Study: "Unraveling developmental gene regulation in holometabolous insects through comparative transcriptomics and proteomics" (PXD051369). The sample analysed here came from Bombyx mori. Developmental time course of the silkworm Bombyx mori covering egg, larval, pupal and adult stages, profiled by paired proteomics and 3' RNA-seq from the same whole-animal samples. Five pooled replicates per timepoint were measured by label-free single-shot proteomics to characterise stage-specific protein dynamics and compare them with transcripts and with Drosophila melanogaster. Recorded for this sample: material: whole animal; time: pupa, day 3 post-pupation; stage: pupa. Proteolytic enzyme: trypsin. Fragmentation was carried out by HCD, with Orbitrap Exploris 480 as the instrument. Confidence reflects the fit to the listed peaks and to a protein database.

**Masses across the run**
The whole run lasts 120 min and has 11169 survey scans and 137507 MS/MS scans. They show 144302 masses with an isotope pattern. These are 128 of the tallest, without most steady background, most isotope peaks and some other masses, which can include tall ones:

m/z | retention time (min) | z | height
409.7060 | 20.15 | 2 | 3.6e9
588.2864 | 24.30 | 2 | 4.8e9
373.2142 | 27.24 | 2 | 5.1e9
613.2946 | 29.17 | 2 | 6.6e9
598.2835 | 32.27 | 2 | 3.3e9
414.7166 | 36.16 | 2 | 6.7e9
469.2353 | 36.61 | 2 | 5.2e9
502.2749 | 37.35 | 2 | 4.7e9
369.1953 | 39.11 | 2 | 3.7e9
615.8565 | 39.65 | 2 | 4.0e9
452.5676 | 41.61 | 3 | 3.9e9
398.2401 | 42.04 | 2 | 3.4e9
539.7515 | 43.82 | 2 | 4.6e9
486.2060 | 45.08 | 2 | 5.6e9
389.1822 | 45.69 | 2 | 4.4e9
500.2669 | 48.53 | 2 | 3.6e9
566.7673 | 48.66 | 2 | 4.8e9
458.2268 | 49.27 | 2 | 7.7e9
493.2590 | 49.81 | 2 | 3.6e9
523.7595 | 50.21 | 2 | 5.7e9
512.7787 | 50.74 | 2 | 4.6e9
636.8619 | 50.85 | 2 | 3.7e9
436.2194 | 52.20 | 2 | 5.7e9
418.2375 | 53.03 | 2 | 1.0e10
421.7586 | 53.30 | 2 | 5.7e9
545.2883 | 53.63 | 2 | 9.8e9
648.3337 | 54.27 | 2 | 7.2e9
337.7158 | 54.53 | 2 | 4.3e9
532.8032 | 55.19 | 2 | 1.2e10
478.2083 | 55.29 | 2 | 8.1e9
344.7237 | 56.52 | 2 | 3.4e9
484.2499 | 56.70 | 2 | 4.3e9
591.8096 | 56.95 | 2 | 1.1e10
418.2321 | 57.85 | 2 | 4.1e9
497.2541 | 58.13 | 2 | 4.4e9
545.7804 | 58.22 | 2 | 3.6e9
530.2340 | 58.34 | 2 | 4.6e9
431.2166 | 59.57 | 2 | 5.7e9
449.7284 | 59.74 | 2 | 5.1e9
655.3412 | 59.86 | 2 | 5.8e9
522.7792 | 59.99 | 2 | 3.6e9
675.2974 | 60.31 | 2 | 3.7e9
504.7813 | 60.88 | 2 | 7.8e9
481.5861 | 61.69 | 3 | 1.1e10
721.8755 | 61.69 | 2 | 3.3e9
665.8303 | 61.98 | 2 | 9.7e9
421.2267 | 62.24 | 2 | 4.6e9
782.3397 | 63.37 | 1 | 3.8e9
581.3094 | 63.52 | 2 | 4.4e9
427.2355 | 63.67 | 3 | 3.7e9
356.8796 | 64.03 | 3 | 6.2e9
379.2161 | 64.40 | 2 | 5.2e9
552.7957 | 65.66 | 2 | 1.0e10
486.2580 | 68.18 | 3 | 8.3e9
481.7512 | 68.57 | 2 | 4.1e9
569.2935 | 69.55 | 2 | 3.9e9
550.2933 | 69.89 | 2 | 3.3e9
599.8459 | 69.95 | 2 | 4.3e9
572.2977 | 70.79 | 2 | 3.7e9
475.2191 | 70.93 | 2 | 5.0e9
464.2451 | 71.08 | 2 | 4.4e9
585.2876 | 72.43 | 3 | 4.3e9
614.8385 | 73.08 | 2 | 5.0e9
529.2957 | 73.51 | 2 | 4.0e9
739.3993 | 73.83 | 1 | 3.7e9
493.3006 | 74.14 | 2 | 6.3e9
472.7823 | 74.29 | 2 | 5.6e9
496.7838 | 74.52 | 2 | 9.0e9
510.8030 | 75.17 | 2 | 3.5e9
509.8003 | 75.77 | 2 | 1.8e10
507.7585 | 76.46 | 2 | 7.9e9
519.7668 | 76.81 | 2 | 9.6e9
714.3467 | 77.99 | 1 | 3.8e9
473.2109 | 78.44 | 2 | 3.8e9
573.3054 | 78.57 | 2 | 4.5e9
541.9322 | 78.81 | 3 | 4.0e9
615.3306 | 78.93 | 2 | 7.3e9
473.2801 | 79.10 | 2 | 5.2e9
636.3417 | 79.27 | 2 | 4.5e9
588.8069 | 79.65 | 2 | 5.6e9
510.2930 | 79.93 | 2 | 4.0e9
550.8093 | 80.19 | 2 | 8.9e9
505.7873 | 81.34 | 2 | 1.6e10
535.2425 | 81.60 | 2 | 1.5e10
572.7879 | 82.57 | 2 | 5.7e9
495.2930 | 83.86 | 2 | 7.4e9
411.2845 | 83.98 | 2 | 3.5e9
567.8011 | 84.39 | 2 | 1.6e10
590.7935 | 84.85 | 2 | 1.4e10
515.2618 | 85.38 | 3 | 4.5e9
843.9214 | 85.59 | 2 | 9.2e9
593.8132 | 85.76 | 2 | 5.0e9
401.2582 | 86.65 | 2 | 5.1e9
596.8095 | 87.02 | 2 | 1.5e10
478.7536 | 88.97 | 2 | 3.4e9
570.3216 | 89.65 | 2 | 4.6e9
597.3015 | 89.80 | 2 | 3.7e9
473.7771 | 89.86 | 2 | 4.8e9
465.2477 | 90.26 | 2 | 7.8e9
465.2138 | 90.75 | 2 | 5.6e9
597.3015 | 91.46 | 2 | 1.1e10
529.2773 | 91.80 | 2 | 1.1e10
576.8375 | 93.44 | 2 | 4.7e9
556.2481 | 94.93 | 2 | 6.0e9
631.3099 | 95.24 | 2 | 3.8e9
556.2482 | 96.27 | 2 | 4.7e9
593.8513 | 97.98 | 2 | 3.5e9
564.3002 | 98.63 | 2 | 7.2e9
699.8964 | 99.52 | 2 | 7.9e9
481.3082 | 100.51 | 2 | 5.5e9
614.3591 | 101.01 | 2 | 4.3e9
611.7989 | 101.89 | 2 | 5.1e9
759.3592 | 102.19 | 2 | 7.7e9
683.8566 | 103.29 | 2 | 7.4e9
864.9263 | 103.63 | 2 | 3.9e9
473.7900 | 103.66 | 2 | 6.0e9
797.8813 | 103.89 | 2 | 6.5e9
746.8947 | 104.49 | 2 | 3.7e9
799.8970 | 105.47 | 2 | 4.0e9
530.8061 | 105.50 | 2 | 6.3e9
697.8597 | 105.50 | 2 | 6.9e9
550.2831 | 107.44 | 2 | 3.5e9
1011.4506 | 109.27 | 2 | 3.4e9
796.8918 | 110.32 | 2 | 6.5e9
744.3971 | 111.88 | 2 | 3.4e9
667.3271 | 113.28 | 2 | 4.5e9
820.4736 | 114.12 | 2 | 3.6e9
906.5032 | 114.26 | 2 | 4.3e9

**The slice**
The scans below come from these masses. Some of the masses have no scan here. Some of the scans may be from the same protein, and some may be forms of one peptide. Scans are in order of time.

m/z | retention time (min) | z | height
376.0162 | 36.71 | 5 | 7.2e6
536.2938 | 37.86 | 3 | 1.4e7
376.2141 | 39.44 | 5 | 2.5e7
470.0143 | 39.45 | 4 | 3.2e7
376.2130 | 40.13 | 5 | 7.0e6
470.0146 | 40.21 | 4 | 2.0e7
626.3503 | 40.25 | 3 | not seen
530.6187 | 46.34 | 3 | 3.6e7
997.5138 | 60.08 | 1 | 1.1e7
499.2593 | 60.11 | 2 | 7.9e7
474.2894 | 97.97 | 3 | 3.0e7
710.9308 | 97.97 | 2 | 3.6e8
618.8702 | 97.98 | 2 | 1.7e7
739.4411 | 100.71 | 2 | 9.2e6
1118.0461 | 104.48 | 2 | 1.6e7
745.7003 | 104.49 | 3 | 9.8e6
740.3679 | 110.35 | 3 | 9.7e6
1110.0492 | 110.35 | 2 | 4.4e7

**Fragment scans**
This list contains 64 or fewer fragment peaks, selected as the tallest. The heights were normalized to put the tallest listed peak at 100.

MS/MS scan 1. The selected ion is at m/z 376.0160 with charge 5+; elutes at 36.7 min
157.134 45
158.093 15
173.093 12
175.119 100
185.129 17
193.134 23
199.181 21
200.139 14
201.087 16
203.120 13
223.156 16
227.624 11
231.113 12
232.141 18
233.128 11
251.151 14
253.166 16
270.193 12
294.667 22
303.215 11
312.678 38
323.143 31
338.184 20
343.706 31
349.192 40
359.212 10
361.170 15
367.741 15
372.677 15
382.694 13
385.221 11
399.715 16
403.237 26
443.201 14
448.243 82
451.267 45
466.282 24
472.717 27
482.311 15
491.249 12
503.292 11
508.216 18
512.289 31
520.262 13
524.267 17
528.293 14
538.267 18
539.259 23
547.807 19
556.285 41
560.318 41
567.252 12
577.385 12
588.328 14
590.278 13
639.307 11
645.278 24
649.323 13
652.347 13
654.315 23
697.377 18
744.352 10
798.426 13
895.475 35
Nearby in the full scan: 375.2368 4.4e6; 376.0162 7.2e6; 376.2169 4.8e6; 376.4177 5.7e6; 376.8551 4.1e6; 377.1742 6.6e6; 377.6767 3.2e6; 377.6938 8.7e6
Peak identities: 175.119 = y1, 448.243 = y8++, 157.134 = int(LA-CO), 556.285 = b5, 560.318 = y5, 349.192 = y6++, 895.475 = y8, 512.289 = y9++, 403.237 = y11+++, 539.259 = b5-NH3, 547.807 = y10++, 697.377 = y6, 185.129 = int(LA), 253.166 = b2-NH3, 399.715 = y7++, 158.093 = y1-NH3, 588.328 = y16+++, 200.139 = int(AK), 528.293 = a5, 443.201 = int(RDNG), 798.426 = y7, 652.347 = b6-NH3, 270.193 = b2, 503.292 = y4, 385.221 = b3, 233.128 = y6+++
Candidate sequences: {"LRDNGLLAKPTHGQTVR": "confident, 99%"}

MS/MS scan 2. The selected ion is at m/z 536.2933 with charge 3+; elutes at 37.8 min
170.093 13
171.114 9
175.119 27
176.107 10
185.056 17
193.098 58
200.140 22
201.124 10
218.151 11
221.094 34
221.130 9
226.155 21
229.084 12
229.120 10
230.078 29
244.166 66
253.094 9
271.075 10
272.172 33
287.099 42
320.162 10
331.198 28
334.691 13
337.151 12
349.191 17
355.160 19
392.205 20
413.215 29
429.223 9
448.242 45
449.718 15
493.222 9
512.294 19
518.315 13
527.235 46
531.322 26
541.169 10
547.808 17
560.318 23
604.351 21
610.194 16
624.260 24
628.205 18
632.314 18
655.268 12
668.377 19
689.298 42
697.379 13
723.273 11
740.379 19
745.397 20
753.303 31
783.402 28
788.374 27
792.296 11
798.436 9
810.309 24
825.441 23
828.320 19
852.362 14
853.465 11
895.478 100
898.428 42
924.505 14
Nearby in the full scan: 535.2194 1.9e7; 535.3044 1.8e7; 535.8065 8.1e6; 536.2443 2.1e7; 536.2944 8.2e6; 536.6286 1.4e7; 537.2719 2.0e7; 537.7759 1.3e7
Relative to scan 1, this peptide measures about 269.19 Da lighter. Recurring here: scan 1's y1, y5, y6, y6++, y8, y8++, y9++ and y10++. Moved by the same mass: that scan's b5 to 287.099 (b3 here).
Peak identities: 895.478 = y8, 448.242 = y8++, 287.099 = b3, 230.078 = b2, 175.119 = y1, 560.318 = y5, 604.351 = y11++, 512.294 = y9++, 547.808 = y10++, 349.191 = y6++, 697.379 = y6
Candidate sequences: {"DNGLLAKPTHGQTVR": "confident, 99%"}

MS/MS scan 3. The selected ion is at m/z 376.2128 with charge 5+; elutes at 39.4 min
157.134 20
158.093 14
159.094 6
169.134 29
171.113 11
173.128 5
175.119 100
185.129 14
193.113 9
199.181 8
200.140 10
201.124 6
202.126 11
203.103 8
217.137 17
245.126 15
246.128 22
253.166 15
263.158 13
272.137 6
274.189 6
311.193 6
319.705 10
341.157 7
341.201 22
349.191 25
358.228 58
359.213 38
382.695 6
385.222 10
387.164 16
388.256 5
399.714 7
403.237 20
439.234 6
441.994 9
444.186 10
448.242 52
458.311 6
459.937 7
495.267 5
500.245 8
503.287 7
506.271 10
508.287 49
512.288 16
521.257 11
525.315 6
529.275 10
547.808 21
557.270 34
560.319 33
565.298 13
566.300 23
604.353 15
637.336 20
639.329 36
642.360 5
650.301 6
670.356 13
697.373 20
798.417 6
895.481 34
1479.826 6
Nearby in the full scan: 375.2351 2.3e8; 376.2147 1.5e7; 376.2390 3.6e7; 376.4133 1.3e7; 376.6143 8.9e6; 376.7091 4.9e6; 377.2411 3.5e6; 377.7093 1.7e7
Compared with scan 1, this peptide measures about 0.98 Da heavier. Shared peaks include scan 1's y6++, y7, y7++, y8, y8++, y9++, y10++ and y11+++. Shifted by that mass: that scan's b5 to 557.270.
Peak identities: 175.119 = y1, 448.242 = y8++, 557.270 = b5, 895.481 = y8, 560.319 = y5, 349.191 = y6++, 547.808 = y10++, 697.373 = y6, 403.237 = y11+++, 157.134 = int(LA-CO), 512.288 = y9++, 387.164 = int(RDN(+0.98)), 253.166 = b2-NH3, 604.353 = y11++, 158.093 = y1-NH3, 185.129 = int(LA), 670.356 = b6, 171.113 = int(GL), 385.222 = b3, 529.275 = a5, 200.140 = int(AK), 444.186 = int(RDN(+0.98)G), 193.113 = b3++, 500.245 = b4, 503.287 = y4, 459.937 = y13+++, 399.714 = y7++, 274.189 = y2, 201.124 = int(TV), 798.417 = y7, 439.234 = y8-H2O++, 272.137 = int(RD), 173.128 = int(TV-CO), 642.360 = a6
Candidate sequences: {"LRDN(+0.98)GLLAKPTHGQTVR": "confident, 99%"}

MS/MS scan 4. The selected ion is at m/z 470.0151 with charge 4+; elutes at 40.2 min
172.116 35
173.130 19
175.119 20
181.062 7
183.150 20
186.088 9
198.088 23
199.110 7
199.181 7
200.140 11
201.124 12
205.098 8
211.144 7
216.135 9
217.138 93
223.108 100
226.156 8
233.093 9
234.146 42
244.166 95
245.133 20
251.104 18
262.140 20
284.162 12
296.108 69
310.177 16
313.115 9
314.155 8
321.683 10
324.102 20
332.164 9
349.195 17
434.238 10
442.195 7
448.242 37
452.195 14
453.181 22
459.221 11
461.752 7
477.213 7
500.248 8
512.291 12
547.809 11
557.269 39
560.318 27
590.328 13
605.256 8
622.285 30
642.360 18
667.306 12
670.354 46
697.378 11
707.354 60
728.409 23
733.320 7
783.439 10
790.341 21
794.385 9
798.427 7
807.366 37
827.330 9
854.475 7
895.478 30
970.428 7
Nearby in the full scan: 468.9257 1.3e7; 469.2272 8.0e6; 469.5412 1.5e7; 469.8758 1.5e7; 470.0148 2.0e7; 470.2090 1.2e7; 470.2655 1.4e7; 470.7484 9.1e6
Same neutral mass as scan 3, at another charge. Recurring here: that scan's y5, y6, y6++, y7, y8, y8++, y9++ and y10++.
Peak identities: 670.354 = b6, 557.269 = b5, 448.242 = y8++, 895.478 = y8, 560.318 = y5, 175.119 = y1, 642.360 = a6, 349.195 = y6++, 512.291 = y9++, 697.378 = y6, 547.809 = y10++, 783.439 = b7, 500.248 = b4, 798.427 = y7, 854.475 = b8
Candidate sequences: {"LRDN(+0.98)GLLAKPTHGQTVR": "fairly confident, 95%"}

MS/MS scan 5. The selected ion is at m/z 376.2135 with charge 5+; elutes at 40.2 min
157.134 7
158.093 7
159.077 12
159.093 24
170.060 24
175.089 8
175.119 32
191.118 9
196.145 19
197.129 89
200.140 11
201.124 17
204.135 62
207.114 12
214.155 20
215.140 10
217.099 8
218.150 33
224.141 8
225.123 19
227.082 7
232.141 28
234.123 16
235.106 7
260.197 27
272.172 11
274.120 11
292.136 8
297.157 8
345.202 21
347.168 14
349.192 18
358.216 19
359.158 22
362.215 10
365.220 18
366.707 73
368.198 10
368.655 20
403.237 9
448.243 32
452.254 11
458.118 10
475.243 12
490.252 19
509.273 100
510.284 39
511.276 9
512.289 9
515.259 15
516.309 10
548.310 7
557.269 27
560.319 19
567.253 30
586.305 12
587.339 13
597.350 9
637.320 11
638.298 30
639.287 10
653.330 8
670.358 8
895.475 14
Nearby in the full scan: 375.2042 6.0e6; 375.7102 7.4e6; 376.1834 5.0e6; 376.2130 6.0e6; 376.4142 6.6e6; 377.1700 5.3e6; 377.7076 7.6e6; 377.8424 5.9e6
Same neutral mass as scan 4, in a different charge state and at about the same time. Shared peaks include scan 4's b5, b6, y1, y5, y6++, y8, y8++ and y9++.
Peak identities: 175.119 = y1, 448.243 = y8++, 557.269 = b5, 560.319 = y5, 349.192 = y6++, 895.475 = y8, 368.198 = b3-NH3, 403.237 = y11+++, 512.289 = y9++, 653.330 = b6-NH3, 670.358 = b6, 158.093 = y1-NH3
Candidate sequences: {"LRDN(+0.98)GLLAKPTHGQTVR": "fairly confident, 85%"}

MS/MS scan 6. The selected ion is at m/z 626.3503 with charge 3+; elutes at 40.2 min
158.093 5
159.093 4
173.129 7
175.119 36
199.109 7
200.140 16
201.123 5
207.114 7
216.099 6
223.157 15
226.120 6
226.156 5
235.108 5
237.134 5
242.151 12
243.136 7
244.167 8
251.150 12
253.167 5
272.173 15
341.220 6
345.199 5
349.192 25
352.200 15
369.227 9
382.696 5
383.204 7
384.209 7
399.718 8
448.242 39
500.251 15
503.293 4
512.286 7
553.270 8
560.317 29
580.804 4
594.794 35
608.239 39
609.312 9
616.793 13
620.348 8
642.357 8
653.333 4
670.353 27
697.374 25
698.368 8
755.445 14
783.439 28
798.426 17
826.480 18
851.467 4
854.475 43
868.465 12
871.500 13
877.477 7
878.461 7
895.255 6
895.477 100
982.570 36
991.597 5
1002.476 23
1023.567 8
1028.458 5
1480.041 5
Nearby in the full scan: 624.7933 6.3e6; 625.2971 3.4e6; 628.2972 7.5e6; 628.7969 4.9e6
Same neutral mass as scan 3, in a different charge state. Shared peaks include scan 3's y5, y6, y6++, y7, y7++, y8, y8++ and y9++.
Peak identities: 895.477 = y8, 854.475 = b8, 448.242 = y8++, 982.570 = b9, 175.119 = y1, 560.317 = y5, 783.439 = b7, 670.353 = b6, 349.192 = y6++, 697.374 = y6, 826.480 = a8, 798.426 = y7, 200.140 = int(AK), 500.251 = b4, 755.445 = a7, 399.718 = y7++, 620.348 = parent-H2O+++, 642.357 = a6, 1023.567 = y9, 512.286 = y9++, 173.129 = int(TV-CO), 199.109 = int(PT), 226.156 = int(KP), 158.093 = y1-NH3, 253.167 = b2-NH3, 201.123 = int(TV), 653.333 = b6-NH3, 503.293 = y4
Candidate sequences: {"LRDN(+0.98)GLLAKPTHGQTVR": "confident, 98%"}

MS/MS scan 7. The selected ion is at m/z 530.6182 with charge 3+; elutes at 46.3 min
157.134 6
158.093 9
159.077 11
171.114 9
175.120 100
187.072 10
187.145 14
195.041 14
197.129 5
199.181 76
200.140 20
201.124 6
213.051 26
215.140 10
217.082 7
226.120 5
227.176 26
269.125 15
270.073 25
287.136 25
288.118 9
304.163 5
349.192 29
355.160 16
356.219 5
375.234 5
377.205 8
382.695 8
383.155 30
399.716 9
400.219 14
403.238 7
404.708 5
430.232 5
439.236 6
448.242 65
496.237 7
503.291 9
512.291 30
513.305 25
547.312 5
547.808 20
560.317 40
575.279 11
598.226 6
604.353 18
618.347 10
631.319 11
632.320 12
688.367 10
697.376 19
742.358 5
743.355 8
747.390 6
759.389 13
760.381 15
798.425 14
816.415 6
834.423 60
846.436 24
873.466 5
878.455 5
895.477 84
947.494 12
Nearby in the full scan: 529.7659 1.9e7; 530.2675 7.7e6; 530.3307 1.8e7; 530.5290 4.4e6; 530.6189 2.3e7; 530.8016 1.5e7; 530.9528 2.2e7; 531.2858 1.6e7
Against scan 2, the neutral mass is about 17.03 Da lighter. Shared peaks include that scan's y5, y6, y6++, y8, y8++, y9++, y10++ and y11++. Shifted by that mass: that scan's b2 to 213.051, b3 to 270.073.
Peak identities: 175.120 = y1, 895.477 = y8, 199.181 = int(LL-CO), 448.242 = y8++, 560.317 = y5, 512.291 = y9++, 383.155 = b4, 349.192 = y6++, 227.176 = int(LL), 213.051 = b2, 270.073 = b3, 287.136 = int(GQT), 547.808 = y10++, 200.140 = int(AK), 697.376 = y6, 604.353 = y11++, 355.160 = a4, 269.125 = int(GQT-H2O), 798.425 = y7, 195.041 = b2-H2O, 399.716 = y7++, 158.093 = y1-NH3, 171.114 = int(GL), 503.291 = y4, 496.237 = b5, 439.236 = y8-H2O++, 201.124 = int(TV), 375.234 = y3, 878.455 = y8-NH3
Candidate sequences: {"DN(-17.03)GLLAKPTHGQTVR": "leaning, 70%"}

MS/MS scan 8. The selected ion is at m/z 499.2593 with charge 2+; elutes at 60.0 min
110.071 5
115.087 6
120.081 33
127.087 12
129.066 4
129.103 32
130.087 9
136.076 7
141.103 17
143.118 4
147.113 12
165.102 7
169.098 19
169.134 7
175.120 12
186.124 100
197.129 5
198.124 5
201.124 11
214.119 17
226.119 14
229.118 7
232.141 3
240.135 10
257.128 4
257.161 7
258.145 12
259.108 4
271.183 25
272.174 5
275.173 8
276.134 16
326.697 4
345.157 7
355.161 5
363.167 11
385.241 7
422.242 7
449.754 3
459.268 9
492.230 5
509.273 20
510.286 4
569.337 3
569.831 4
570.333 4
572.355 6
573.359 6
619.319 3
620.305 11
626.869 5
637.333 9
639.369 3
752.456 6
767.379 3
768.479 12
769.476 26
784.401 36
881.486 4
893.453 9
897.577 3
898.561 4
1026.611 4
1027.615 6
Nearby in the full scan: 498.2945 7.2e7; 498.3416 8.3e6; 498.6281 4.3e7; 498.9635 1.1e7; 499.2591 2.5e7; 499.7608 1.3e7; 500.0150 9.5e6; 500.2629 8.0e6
Peak identities: 186.124 = a2, 784.401 = y6, 120.081 = imm. F, 129.103 = y1-H2O, 509.273 = y4, 214.119 = b2, 276.134 = int(FQ), 258.145 = y2-NH3, 147.113 = y1, 363.167 = int(FQS), 620.305 = y5-NH3, 130.087 = y1-NH3, 637.333 = y5, 275.173 = y2, 422.242 = y3, 345.157 = int(FQS-H2O), 257.161 = y2-H2O, 619.319 = y5-H2O, 767.379 = y6-NH3
Candidate sequences: {"NVFQSFQK": "confident, 99%"}

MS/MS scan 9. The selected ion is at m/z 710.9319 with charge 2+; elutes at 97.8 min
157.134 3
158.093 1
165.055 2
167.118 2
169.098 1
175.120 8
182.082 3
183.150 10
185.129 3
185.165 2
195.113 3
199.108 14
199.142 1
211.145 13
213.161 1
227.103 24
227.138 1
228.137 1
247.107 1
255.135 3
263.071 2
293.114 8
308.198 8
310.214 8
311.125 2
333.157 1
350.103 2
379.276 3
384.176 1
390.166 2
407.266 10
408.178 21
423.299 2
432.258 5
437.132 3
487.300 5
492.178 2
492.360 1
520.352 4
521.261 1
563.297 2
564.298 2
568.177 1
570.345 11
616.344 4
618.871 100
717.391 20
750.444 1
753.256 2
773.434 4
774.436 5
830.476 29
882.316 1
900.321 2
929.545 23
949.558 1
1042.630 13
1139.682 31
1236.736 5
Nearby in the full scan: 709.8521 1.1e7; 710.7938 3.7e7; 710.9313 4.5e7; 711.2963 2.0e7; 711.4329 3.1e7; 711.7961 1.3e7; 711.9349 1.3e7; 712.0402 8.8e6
Peak identities: 618.871 = y11++, 1139.682 = y10, 830.476 = y7, 929.545 = y8, 717.391 = y6, 1042.630 = y9, 211.145 = int(PL), 570.345 = y10++, 183.150 = int(PL-CO), 407.266 = int(PPLV), 308.198 = int(PPL), 175.120 = y1, 310.214 = int(PLV), 487.300 = y4, 1236.736 = y11, 616.344 = y5, 520.352 = int(PPLVI), 195.113 = int(PP), 157.134 = a2, 185.129 = b2, 167.118 = b2-H2O, 185.165 = int(LV-CO), 423.299 = int(PLVI), 213.161 = int(LV), 169.098 = int(AP), 158.093 = y1-NH3
Candidate sequences: {"LAPPLVITEAQIR": "confident, 99%"}

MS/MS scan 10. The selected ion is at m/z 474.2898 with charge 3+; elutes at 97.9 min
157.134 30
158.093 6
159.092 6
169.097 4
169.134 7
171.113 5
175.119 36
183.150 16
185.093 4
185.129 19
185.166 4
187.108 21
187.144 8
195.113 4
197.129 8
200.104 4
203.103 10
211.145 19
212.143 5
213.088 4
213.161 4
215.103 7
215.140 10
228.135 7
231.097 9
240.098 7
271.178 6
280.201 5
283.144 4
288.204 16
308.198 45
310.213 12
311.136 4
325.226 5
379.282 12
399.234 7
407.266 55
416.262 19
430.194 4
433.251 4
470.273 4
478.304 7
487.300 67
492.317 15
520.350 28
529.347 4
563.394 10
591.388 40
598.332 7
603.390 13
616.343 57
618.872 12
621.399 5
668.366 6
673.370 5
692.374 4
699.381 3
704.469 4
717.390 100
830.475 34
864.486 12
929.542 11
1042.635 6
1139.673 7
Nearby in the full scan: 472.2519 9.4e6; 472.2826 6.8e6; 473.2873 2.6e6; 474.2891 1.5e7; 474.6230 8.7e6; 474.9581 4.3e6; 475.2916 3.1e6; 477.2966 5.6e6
Same neutral mass as scan 9, in a different charge state and at about the same time. Recurring here: that scan's y4, y5, y6, y7, y8, y9, y10 and y11++.
Peak identities: 717.390 = y6, 487.300 = y4, 616.343 = y5, 407.266 = int(PPLV), 308.198 = int(PPL), 591.388 = b6, 175.119 = y1, 830.475 = y7, 157.134 = a2, 520.350 = int(PPLVI), 416.262 = y3, 211.145 = int(PL), 185.129 = b2, 288.204 = y2, 183.150 = int(PL-CO), 492.317 = b5, 618.872 = y11++, 310.213 = int(PLV), 929.542 = y8, 203.103 = int(TE-CO), 215.140 = int(IT), 563.394 = a6, 231.097 = int(TE), 187.144 = int(IT-CO), 197.129 = int(IT-H2O), 399.234 = y3-NH3, 598.332 = y5-H2O, 1139.673 = y10, 271.178 = y2-NH3, 158.093 = y1-NH3, 1042.635 = y9, 621.399 = int(PPLVIT), 213.088 = int(TE-H2O), 185.166 = int(LV-CO), 213.161 = int(LV), 195.113 = int(PP), 430.194 = int(TEAQ), 470.273 = y4-NH3, 169.097 = int(AP), 704.469 = b7, 200.104 = int(AQ), 699.381 = y6-H2O
Candidate sequences: {"LAPPLVITEAQIR": "confident, 99%"}

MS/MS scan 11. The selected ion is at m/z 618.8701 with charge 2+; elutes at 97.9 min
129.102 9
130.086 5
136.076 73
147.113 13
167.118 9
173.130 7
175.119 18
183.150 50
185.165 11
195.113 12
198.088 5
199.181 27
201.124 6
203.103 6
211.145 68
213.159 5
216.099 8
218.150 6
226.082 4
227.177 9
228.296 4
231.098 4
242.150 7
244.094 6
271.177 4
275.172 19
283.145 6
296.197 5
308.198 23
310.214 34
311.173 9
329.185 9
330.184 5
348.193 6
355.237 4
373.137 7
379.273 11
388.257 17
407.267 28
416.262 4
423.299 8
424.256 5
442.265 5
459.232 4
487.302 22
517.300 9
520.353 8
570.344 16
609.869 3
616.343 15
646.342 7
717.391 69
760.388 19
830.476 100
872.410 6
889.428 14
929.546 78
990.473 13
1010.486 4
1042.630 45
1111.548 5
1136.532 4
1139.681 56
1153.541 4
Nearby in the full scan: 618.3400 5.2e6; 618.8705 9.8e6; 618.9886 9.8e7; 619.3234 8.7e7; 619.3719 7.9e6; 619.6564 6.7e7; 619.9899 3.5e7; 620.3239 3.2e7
Compared with scan 10, this peptide measures about 184.12 Da lighter. The two peak together, so the shorter may have broken off the longer in the ion source. Recurring here: that scan's y3, y4, y5, y6, y7, y8, y9 and y10. Shifted by that mass: that scan's b5 to 308.198 (b3 here), b6 to 407.267 (b4 here), b7 to 520.353 (b5 here).
Peak identities: 830.476 = y7, 929.546 = y8, 717.391 = y6, 211.145 = int(PL), 1139.681 = y10, 183.150 = int(PL-CO), 1042.630 = y9, 310.214 = int(PLV), 407.267 = b4, 308.198 = b3, 487.302 = y4, 175.119 = y1, 570.344 = y10++, 616.343 = y5, 195.113 = b2, 379.273 = a4, 185.165 = int(LV-CO), 167.118 = a2, 423.299 = int(PLVI), 520.353 = b5, 242.150 = int(QI), 203.103 = int(TE-CO), 213.159 = int(LV), 231.098 = int(TE), 271.177 = y2-NH3, 416.262 = y3, 609.869 = parent-H2O++
Candidate sequences: {"PPLVITEAQIR": "confident, 99%"}

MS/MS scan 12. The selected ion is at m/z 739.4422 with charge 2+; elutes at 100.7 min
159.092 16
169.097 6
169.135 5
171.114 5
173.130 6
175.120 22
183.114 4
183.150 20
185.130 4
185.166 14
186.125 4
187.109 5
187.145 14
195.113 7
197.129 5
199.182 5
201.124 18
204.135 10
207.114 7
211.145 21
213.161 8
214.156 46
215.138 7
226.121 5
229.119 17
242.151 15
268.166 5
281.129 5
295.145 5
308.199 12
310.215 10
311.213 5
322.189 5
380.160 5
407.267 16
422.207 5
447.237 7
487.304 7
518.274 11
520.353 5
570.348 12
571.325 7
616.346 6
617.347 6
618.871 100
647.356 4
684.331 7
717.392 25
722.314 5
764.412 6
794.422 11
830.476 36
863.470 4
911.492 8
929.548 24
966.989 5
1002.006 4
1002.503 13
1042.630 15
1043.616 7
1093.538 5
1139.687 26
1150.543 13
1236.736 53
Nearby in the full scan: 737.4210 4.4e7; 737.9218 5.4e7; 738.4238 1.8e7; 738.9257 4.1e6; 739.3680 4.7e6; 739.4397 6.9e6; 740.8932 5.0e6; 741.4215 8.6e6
Compared with scan 9, the neutral mass is about 57.02 Da heavier. Recurring here: that scan's y6, y7, y8, y9, y10, y10++, y11 and y11++. Shifted by that mass: that scan's b2 to 242.151.
Peak identities: 618.871 = y11++, 1236.736 = y11, 214.156 = a2, 830.476 = y7, 1139.687 = y10, 717.392 = y6, 929.548 = y8, 175.120 = y1, 211.145 = int(PL), 183.150 = int(PL-CO), 407.267 = int(PPLV), 242.151 = b2, 1042.630 = y9, 185.166 = int(LV-CO), 308.199 = int(PPL), 570.348 = y10++, 310.215 = int(PLV), 213.161 = int(LV), 487.304 = y4, 195.113 = int(PP), 169.097 = int(AP), 616.346 = y5, 171.114 = b1, 520.353 = int(PPLVI)
Candidate sequences: {"(+57.02)-LAPPLVITEAQIR": "fairly confident, 85%"}

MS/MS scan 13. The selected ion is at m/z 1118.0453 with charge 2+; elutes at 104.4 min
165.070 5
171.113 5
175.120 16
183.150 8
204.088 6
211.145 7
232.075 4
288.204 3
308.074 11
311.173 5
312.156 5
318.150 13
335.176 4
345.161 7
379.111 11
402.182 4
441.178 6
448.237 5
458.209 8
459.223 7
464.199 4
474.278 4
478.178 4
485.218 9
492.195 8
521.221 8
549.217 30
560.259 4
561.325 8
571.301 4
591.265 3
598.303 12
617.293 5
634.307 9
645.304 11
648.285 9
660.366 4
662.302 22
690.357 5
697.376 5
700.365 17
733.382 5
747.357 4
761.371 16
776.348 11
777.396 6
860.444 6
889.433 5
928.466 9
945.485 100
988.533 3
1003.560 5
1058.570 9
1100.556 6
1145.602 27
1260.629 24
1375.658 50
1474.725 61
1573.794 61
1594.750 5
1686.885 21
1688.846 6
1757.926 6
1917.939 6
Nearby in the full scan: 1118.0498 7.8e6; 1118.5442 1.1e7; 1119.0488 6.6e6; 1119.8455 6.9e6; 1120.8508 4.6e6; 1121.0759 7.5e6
Peak identities: 945.485 = y8, 1474.725 = y13, 1573.794 = y14, 1375.658 = y12, 549.217 = b5, 1145.602 = y10, 1260.629 = y11, 662.302 = b6, 1686.885 = y15, 175.120 = y1, 761.371 = b7, 318.150 = b3, 598.303 = b6-CH4SO, 379.111 = int(M(+15.99)C(+57.02)A), 308.074 = int(M(+15.99)C(+57.02)), 1058.570 = y9, 485.218 = b5-CH4SO, 634.307 = a6, 928.466 = y8-NH3, 521.221 = a5, 492.195 = int(LM(+15.99)C(+57.02)A), 183.150 = int(IP-CO), 561.325 = y4, 211.145 = int(IP), 345.161 = int(C(+57.02)AI), 1757.926 = y16, 777.396 = y6, 860.444 = b8, 1917.939 = y17, 697.376 = b7-CH4SO, 448.237 = y3, 171.113 = b2, 690.357 = y5, 478.178 = b4, 232.075 = int(C(+57.02)A), 288.204 = y2
Candidate sequences: {"GLM(+15.99)C(+57.02)AIVVDDSIPASELC(+57.02)LR": "confident, 99%"}

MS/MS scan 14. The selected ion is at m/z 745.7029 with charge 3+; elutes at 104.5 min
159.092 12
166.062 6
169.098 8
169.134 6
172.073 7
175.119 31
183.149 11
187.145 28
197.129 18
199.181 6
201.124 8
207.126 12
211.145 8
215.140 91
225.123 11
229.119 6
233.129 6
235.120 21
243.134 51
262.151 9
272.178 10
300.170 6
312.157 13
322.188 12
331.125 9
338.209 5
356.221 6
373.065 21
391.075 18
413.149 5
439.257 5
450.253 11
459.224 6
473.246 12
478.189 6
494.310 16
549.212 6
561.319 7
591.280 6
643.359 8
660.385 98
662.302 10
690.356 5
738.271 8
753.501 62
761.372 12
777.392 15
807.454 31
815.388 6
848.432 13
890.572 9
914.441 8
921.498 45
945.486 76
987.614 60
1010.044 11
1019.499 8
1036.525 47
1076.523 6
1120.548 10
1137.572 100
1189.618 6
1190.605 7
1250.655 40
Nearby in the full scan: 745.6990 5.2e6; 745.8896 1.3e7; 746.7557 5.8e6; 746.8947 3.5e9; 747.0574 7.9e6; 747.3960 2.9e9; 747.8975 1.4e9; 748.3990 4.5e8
The same neutral mass as scan 13, in a different charge state and at about the same time. Shared peaks include that scan's b5, b6, b7, y1, y4, y5, y6 and y8.
Peak identities: 945.486 = y8, 175.119 = y1, 777.392 = y6, 848.432 = y7, 473.246 = y8++, 761.372 = b7, 662.302 = b6, 561.319 = y4, 549.212 = b5, 690.356 = y5
Candidate sequences: {"GLM(+15.99)C(+57.02)AIVVDDSIPASELC(+57.02)LR": "fairly confident, 90%"}

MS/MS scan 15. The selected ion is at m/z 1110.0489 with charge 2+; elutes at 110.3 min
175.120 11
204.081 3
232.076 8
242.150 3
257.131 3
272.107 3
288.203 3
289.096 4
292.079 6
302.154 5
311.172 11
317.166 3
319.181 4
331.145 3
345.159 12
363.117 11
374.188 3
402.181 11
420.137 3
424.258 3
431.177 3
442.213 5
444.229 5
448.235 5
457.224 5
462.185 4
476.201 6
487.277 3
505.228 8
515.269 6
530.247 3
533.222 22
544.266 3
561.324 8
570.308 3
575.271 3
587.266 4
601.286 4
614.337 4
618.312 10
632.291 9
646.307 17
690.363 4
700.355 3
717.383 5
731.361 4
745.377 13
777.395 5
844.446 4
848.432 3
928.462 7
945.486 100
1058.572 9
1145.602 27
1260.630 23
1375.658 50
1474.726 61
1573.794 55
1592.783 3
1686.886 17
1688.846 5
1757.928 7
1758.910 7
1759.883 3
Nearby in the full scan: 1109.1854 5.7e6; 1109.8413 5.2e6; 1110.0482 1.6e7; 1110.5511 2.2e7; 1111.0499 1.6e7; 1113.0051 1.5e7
Relative to scan 13, the neutral mass is about 15.99 Da lighter. Recurring here: that scan's y9, y10, y11, y12, y13, y14, y15 and y16. Shifted by that mass: that scan's b3 to 302.154, b4 to 462.185, b5 to 533.222, b6 to 646.307, b7 to 745.377.
Peak identities: 945.486 = y8, 1474.726 = y13, 1573.794 = y14, 1375.658 = y12, 1145.602 = y10, 1260.630 = y11, 533.222 = b5, 646.307 = b6, 1686.886 = y15, 745.377 = b7, 345.159 = int(C(+57.02)AI), 363.117 = int(MC(+57.02)A), 175.120 = y1, 618.312 = a6, 1058.572 = y9, 505.228 = a5, 232.076 = int(C(+57.02)A), 561.324 = y4, 1757.928 = y16, 928.462 = y8-NH3, 476.201 = int(LMC(+57.02)A), 292.079 = int(MC(+57.02)), 717.383 = a7, 448.235 = y3, 777.395 = y6, 444.229 = int(C(+57.02)AIV), 302.154 = b3, 844.446 = b8, 462.185 = b4, 690.363 = y5, 431.177 = int(DDSI), 848.432 = y7, 288.203 = y2, 204.081 = int(C(+57.02)A-CO)
Candidate sequences: {"GLMC(+57.02)AIVVDDSIPASELC(+57.02)LR": "confident, 99%"}

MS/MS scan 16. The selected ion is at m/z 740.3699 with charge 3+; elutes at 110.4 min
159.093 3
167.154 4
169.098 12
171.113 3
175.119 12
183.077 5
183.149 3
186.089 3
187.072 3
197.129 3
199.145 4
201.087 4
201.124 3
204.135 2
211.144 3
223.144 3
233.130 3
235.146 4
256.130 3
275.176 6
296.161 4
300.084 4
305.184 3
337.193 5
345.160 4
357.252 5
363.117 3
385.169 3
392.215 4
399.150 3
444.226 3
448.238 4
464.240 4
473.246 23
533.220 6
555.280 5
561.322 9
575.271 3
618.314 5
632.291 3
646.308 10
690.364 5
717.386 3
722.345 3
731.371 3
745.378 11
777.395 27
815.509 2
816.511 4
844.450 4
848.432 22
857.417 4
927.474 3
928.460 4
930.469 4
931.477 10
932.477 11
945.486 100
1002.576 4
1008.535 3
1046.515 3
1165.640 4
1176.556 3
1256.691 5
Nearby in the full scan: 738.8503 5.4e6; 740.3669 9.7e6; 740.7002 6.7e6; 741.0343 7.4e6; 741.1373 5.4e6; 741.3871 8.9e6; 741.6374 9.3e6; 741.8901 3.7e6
Same neutral mass as scan 15, at another charge and at about the same time. Shared peaks include scan 15's b8, y1, y3, y4, y5, y6, y7 and y8.
Peak identities: 945.486 = y8, 777.395 = y6, 473.246 = y8++, 848.432 = y7, 169.098 = int(PA), 175.119 = y1, 745.378 = b7, 646.308 = b6, 561.322 = y4, 533.220 = b5, 618.314 = a6, 690.364 = y5, 844.450 = b8, 464.240 = y8-H2O++, 345.160 = int(C(+57.02)AI), 448.238 = y3, 199.145 = int(VV), 928.460 = y8-NH3, 171.113 = b2, 183.149 = int(IP-CO), 717.386 = a7, 444.226 = int(C(+57.02)AIV), 256.130 = int(PAS), 363.117 = int(MC(+57.02)A), 201.124 = int(SI), 211.144 = int(IP), 927.474 = y8-H2O
Candidate sequences: {"GLMC(+57.02)AIVVDDSIPASELC(+57.02)LR": "confident, 99%"}

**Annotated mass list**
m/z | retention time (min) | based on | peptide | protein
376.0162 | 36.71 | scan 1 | LRDNGLLAKPTHGQTVR | Ornithine aminotransferase (A0A8R2ASW3)
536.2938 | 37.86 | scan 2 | DNGLLAKPTHGQTVR | Ornithine aminotransferase (A0A8R2ASW3)
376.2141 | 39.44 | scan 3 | LRDN(+0.98)GLLAKPTHGQTVR | Ornithine aminotransferase (A0A8R2ASW3)
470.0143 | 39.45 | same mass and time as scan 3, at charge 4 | LRDN(+0.98)GLLAKPTHGQTVR | Ornithine aminotransferase (A0A8R2ASW3)
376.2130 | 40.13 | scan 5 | LRDN(+0.98)GLLAKPTHGQTVR | Ornithine aminotransferase (A0A8R2ASW3)
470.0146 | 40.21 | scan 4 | LRDN(+0.98)GLLAKPTHGQTVR | Ornithine aminotransferase (A0A8R2ASW3)
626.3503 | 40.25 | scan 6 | LRDN(+0.98)GLLAKPTHGQTVR | Ornithine aminotransferase (A0A8R2ASW3)
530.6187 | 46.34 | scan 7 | DN(-17.03)GLLAKPTHGQTVR (uncertain) | Ornithine aminotransferase (A0A8R2ASW3), if the peptide is right
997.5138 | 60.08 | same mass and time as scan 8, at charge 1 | NVFQSFQK | Ornithine aminotransferase (A0A8R2ASW3)
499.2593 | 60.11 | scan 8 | NVFQSFQK | Ornithine aminotransferase (A0A8R2ASW3)
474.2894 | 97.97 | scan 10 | LAPPLVITEAQIR | Ornithine aminotransferase (A0A8R2ASW3)
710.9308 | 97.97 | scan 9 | LAPPLVITEAQIR | Ornithine aminotransferase (A0A8R2ASW3)
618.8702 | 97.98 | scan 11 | PPLVITEAQIR | Ornithine aminotransferase (A0A8R2ASW3)
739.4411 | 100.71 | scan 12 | (+57.02)-LAPPLVITEAQIR | Ornithine aminotransferase (A0A8R2ASW3)
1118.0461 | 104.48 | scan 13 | GLM(+15.99)C(+57.02)AIVVDDSIPASELC(+57.02)LR | Ornithine aminotransferase (A0A8R2ASW3)
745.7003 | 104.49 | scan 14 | GLM(+15.99)C(+57.02)AIVVDDSIPASELC(+57.02)LR | Ornithine aminotransferase (A0A8R2ASW3)
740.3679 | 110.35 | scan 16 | GLMC(+57.02)AIVVDDSIPASELC(+57.02)LR | Ornithine aminotransferase (A0A8R2ASW3)
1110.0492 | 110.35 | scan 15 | GLMC(+57.02)AIVVDDSIPASELC(+57.02)LR | Ornithine aminotransferase (A0A8R2ASW3)

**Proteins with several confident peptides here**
- Scans 1, 2, 3, 4, 5, 6, 8, 9, 10, 11, 12, 13, 14, 15 and 16: 6 peptides of Ornithine aminotransferase (101738901, A0A8R2ASW3). These scans cover residues 343-392 and 400-407 of its 407 residues. Scan 7 may belong here too.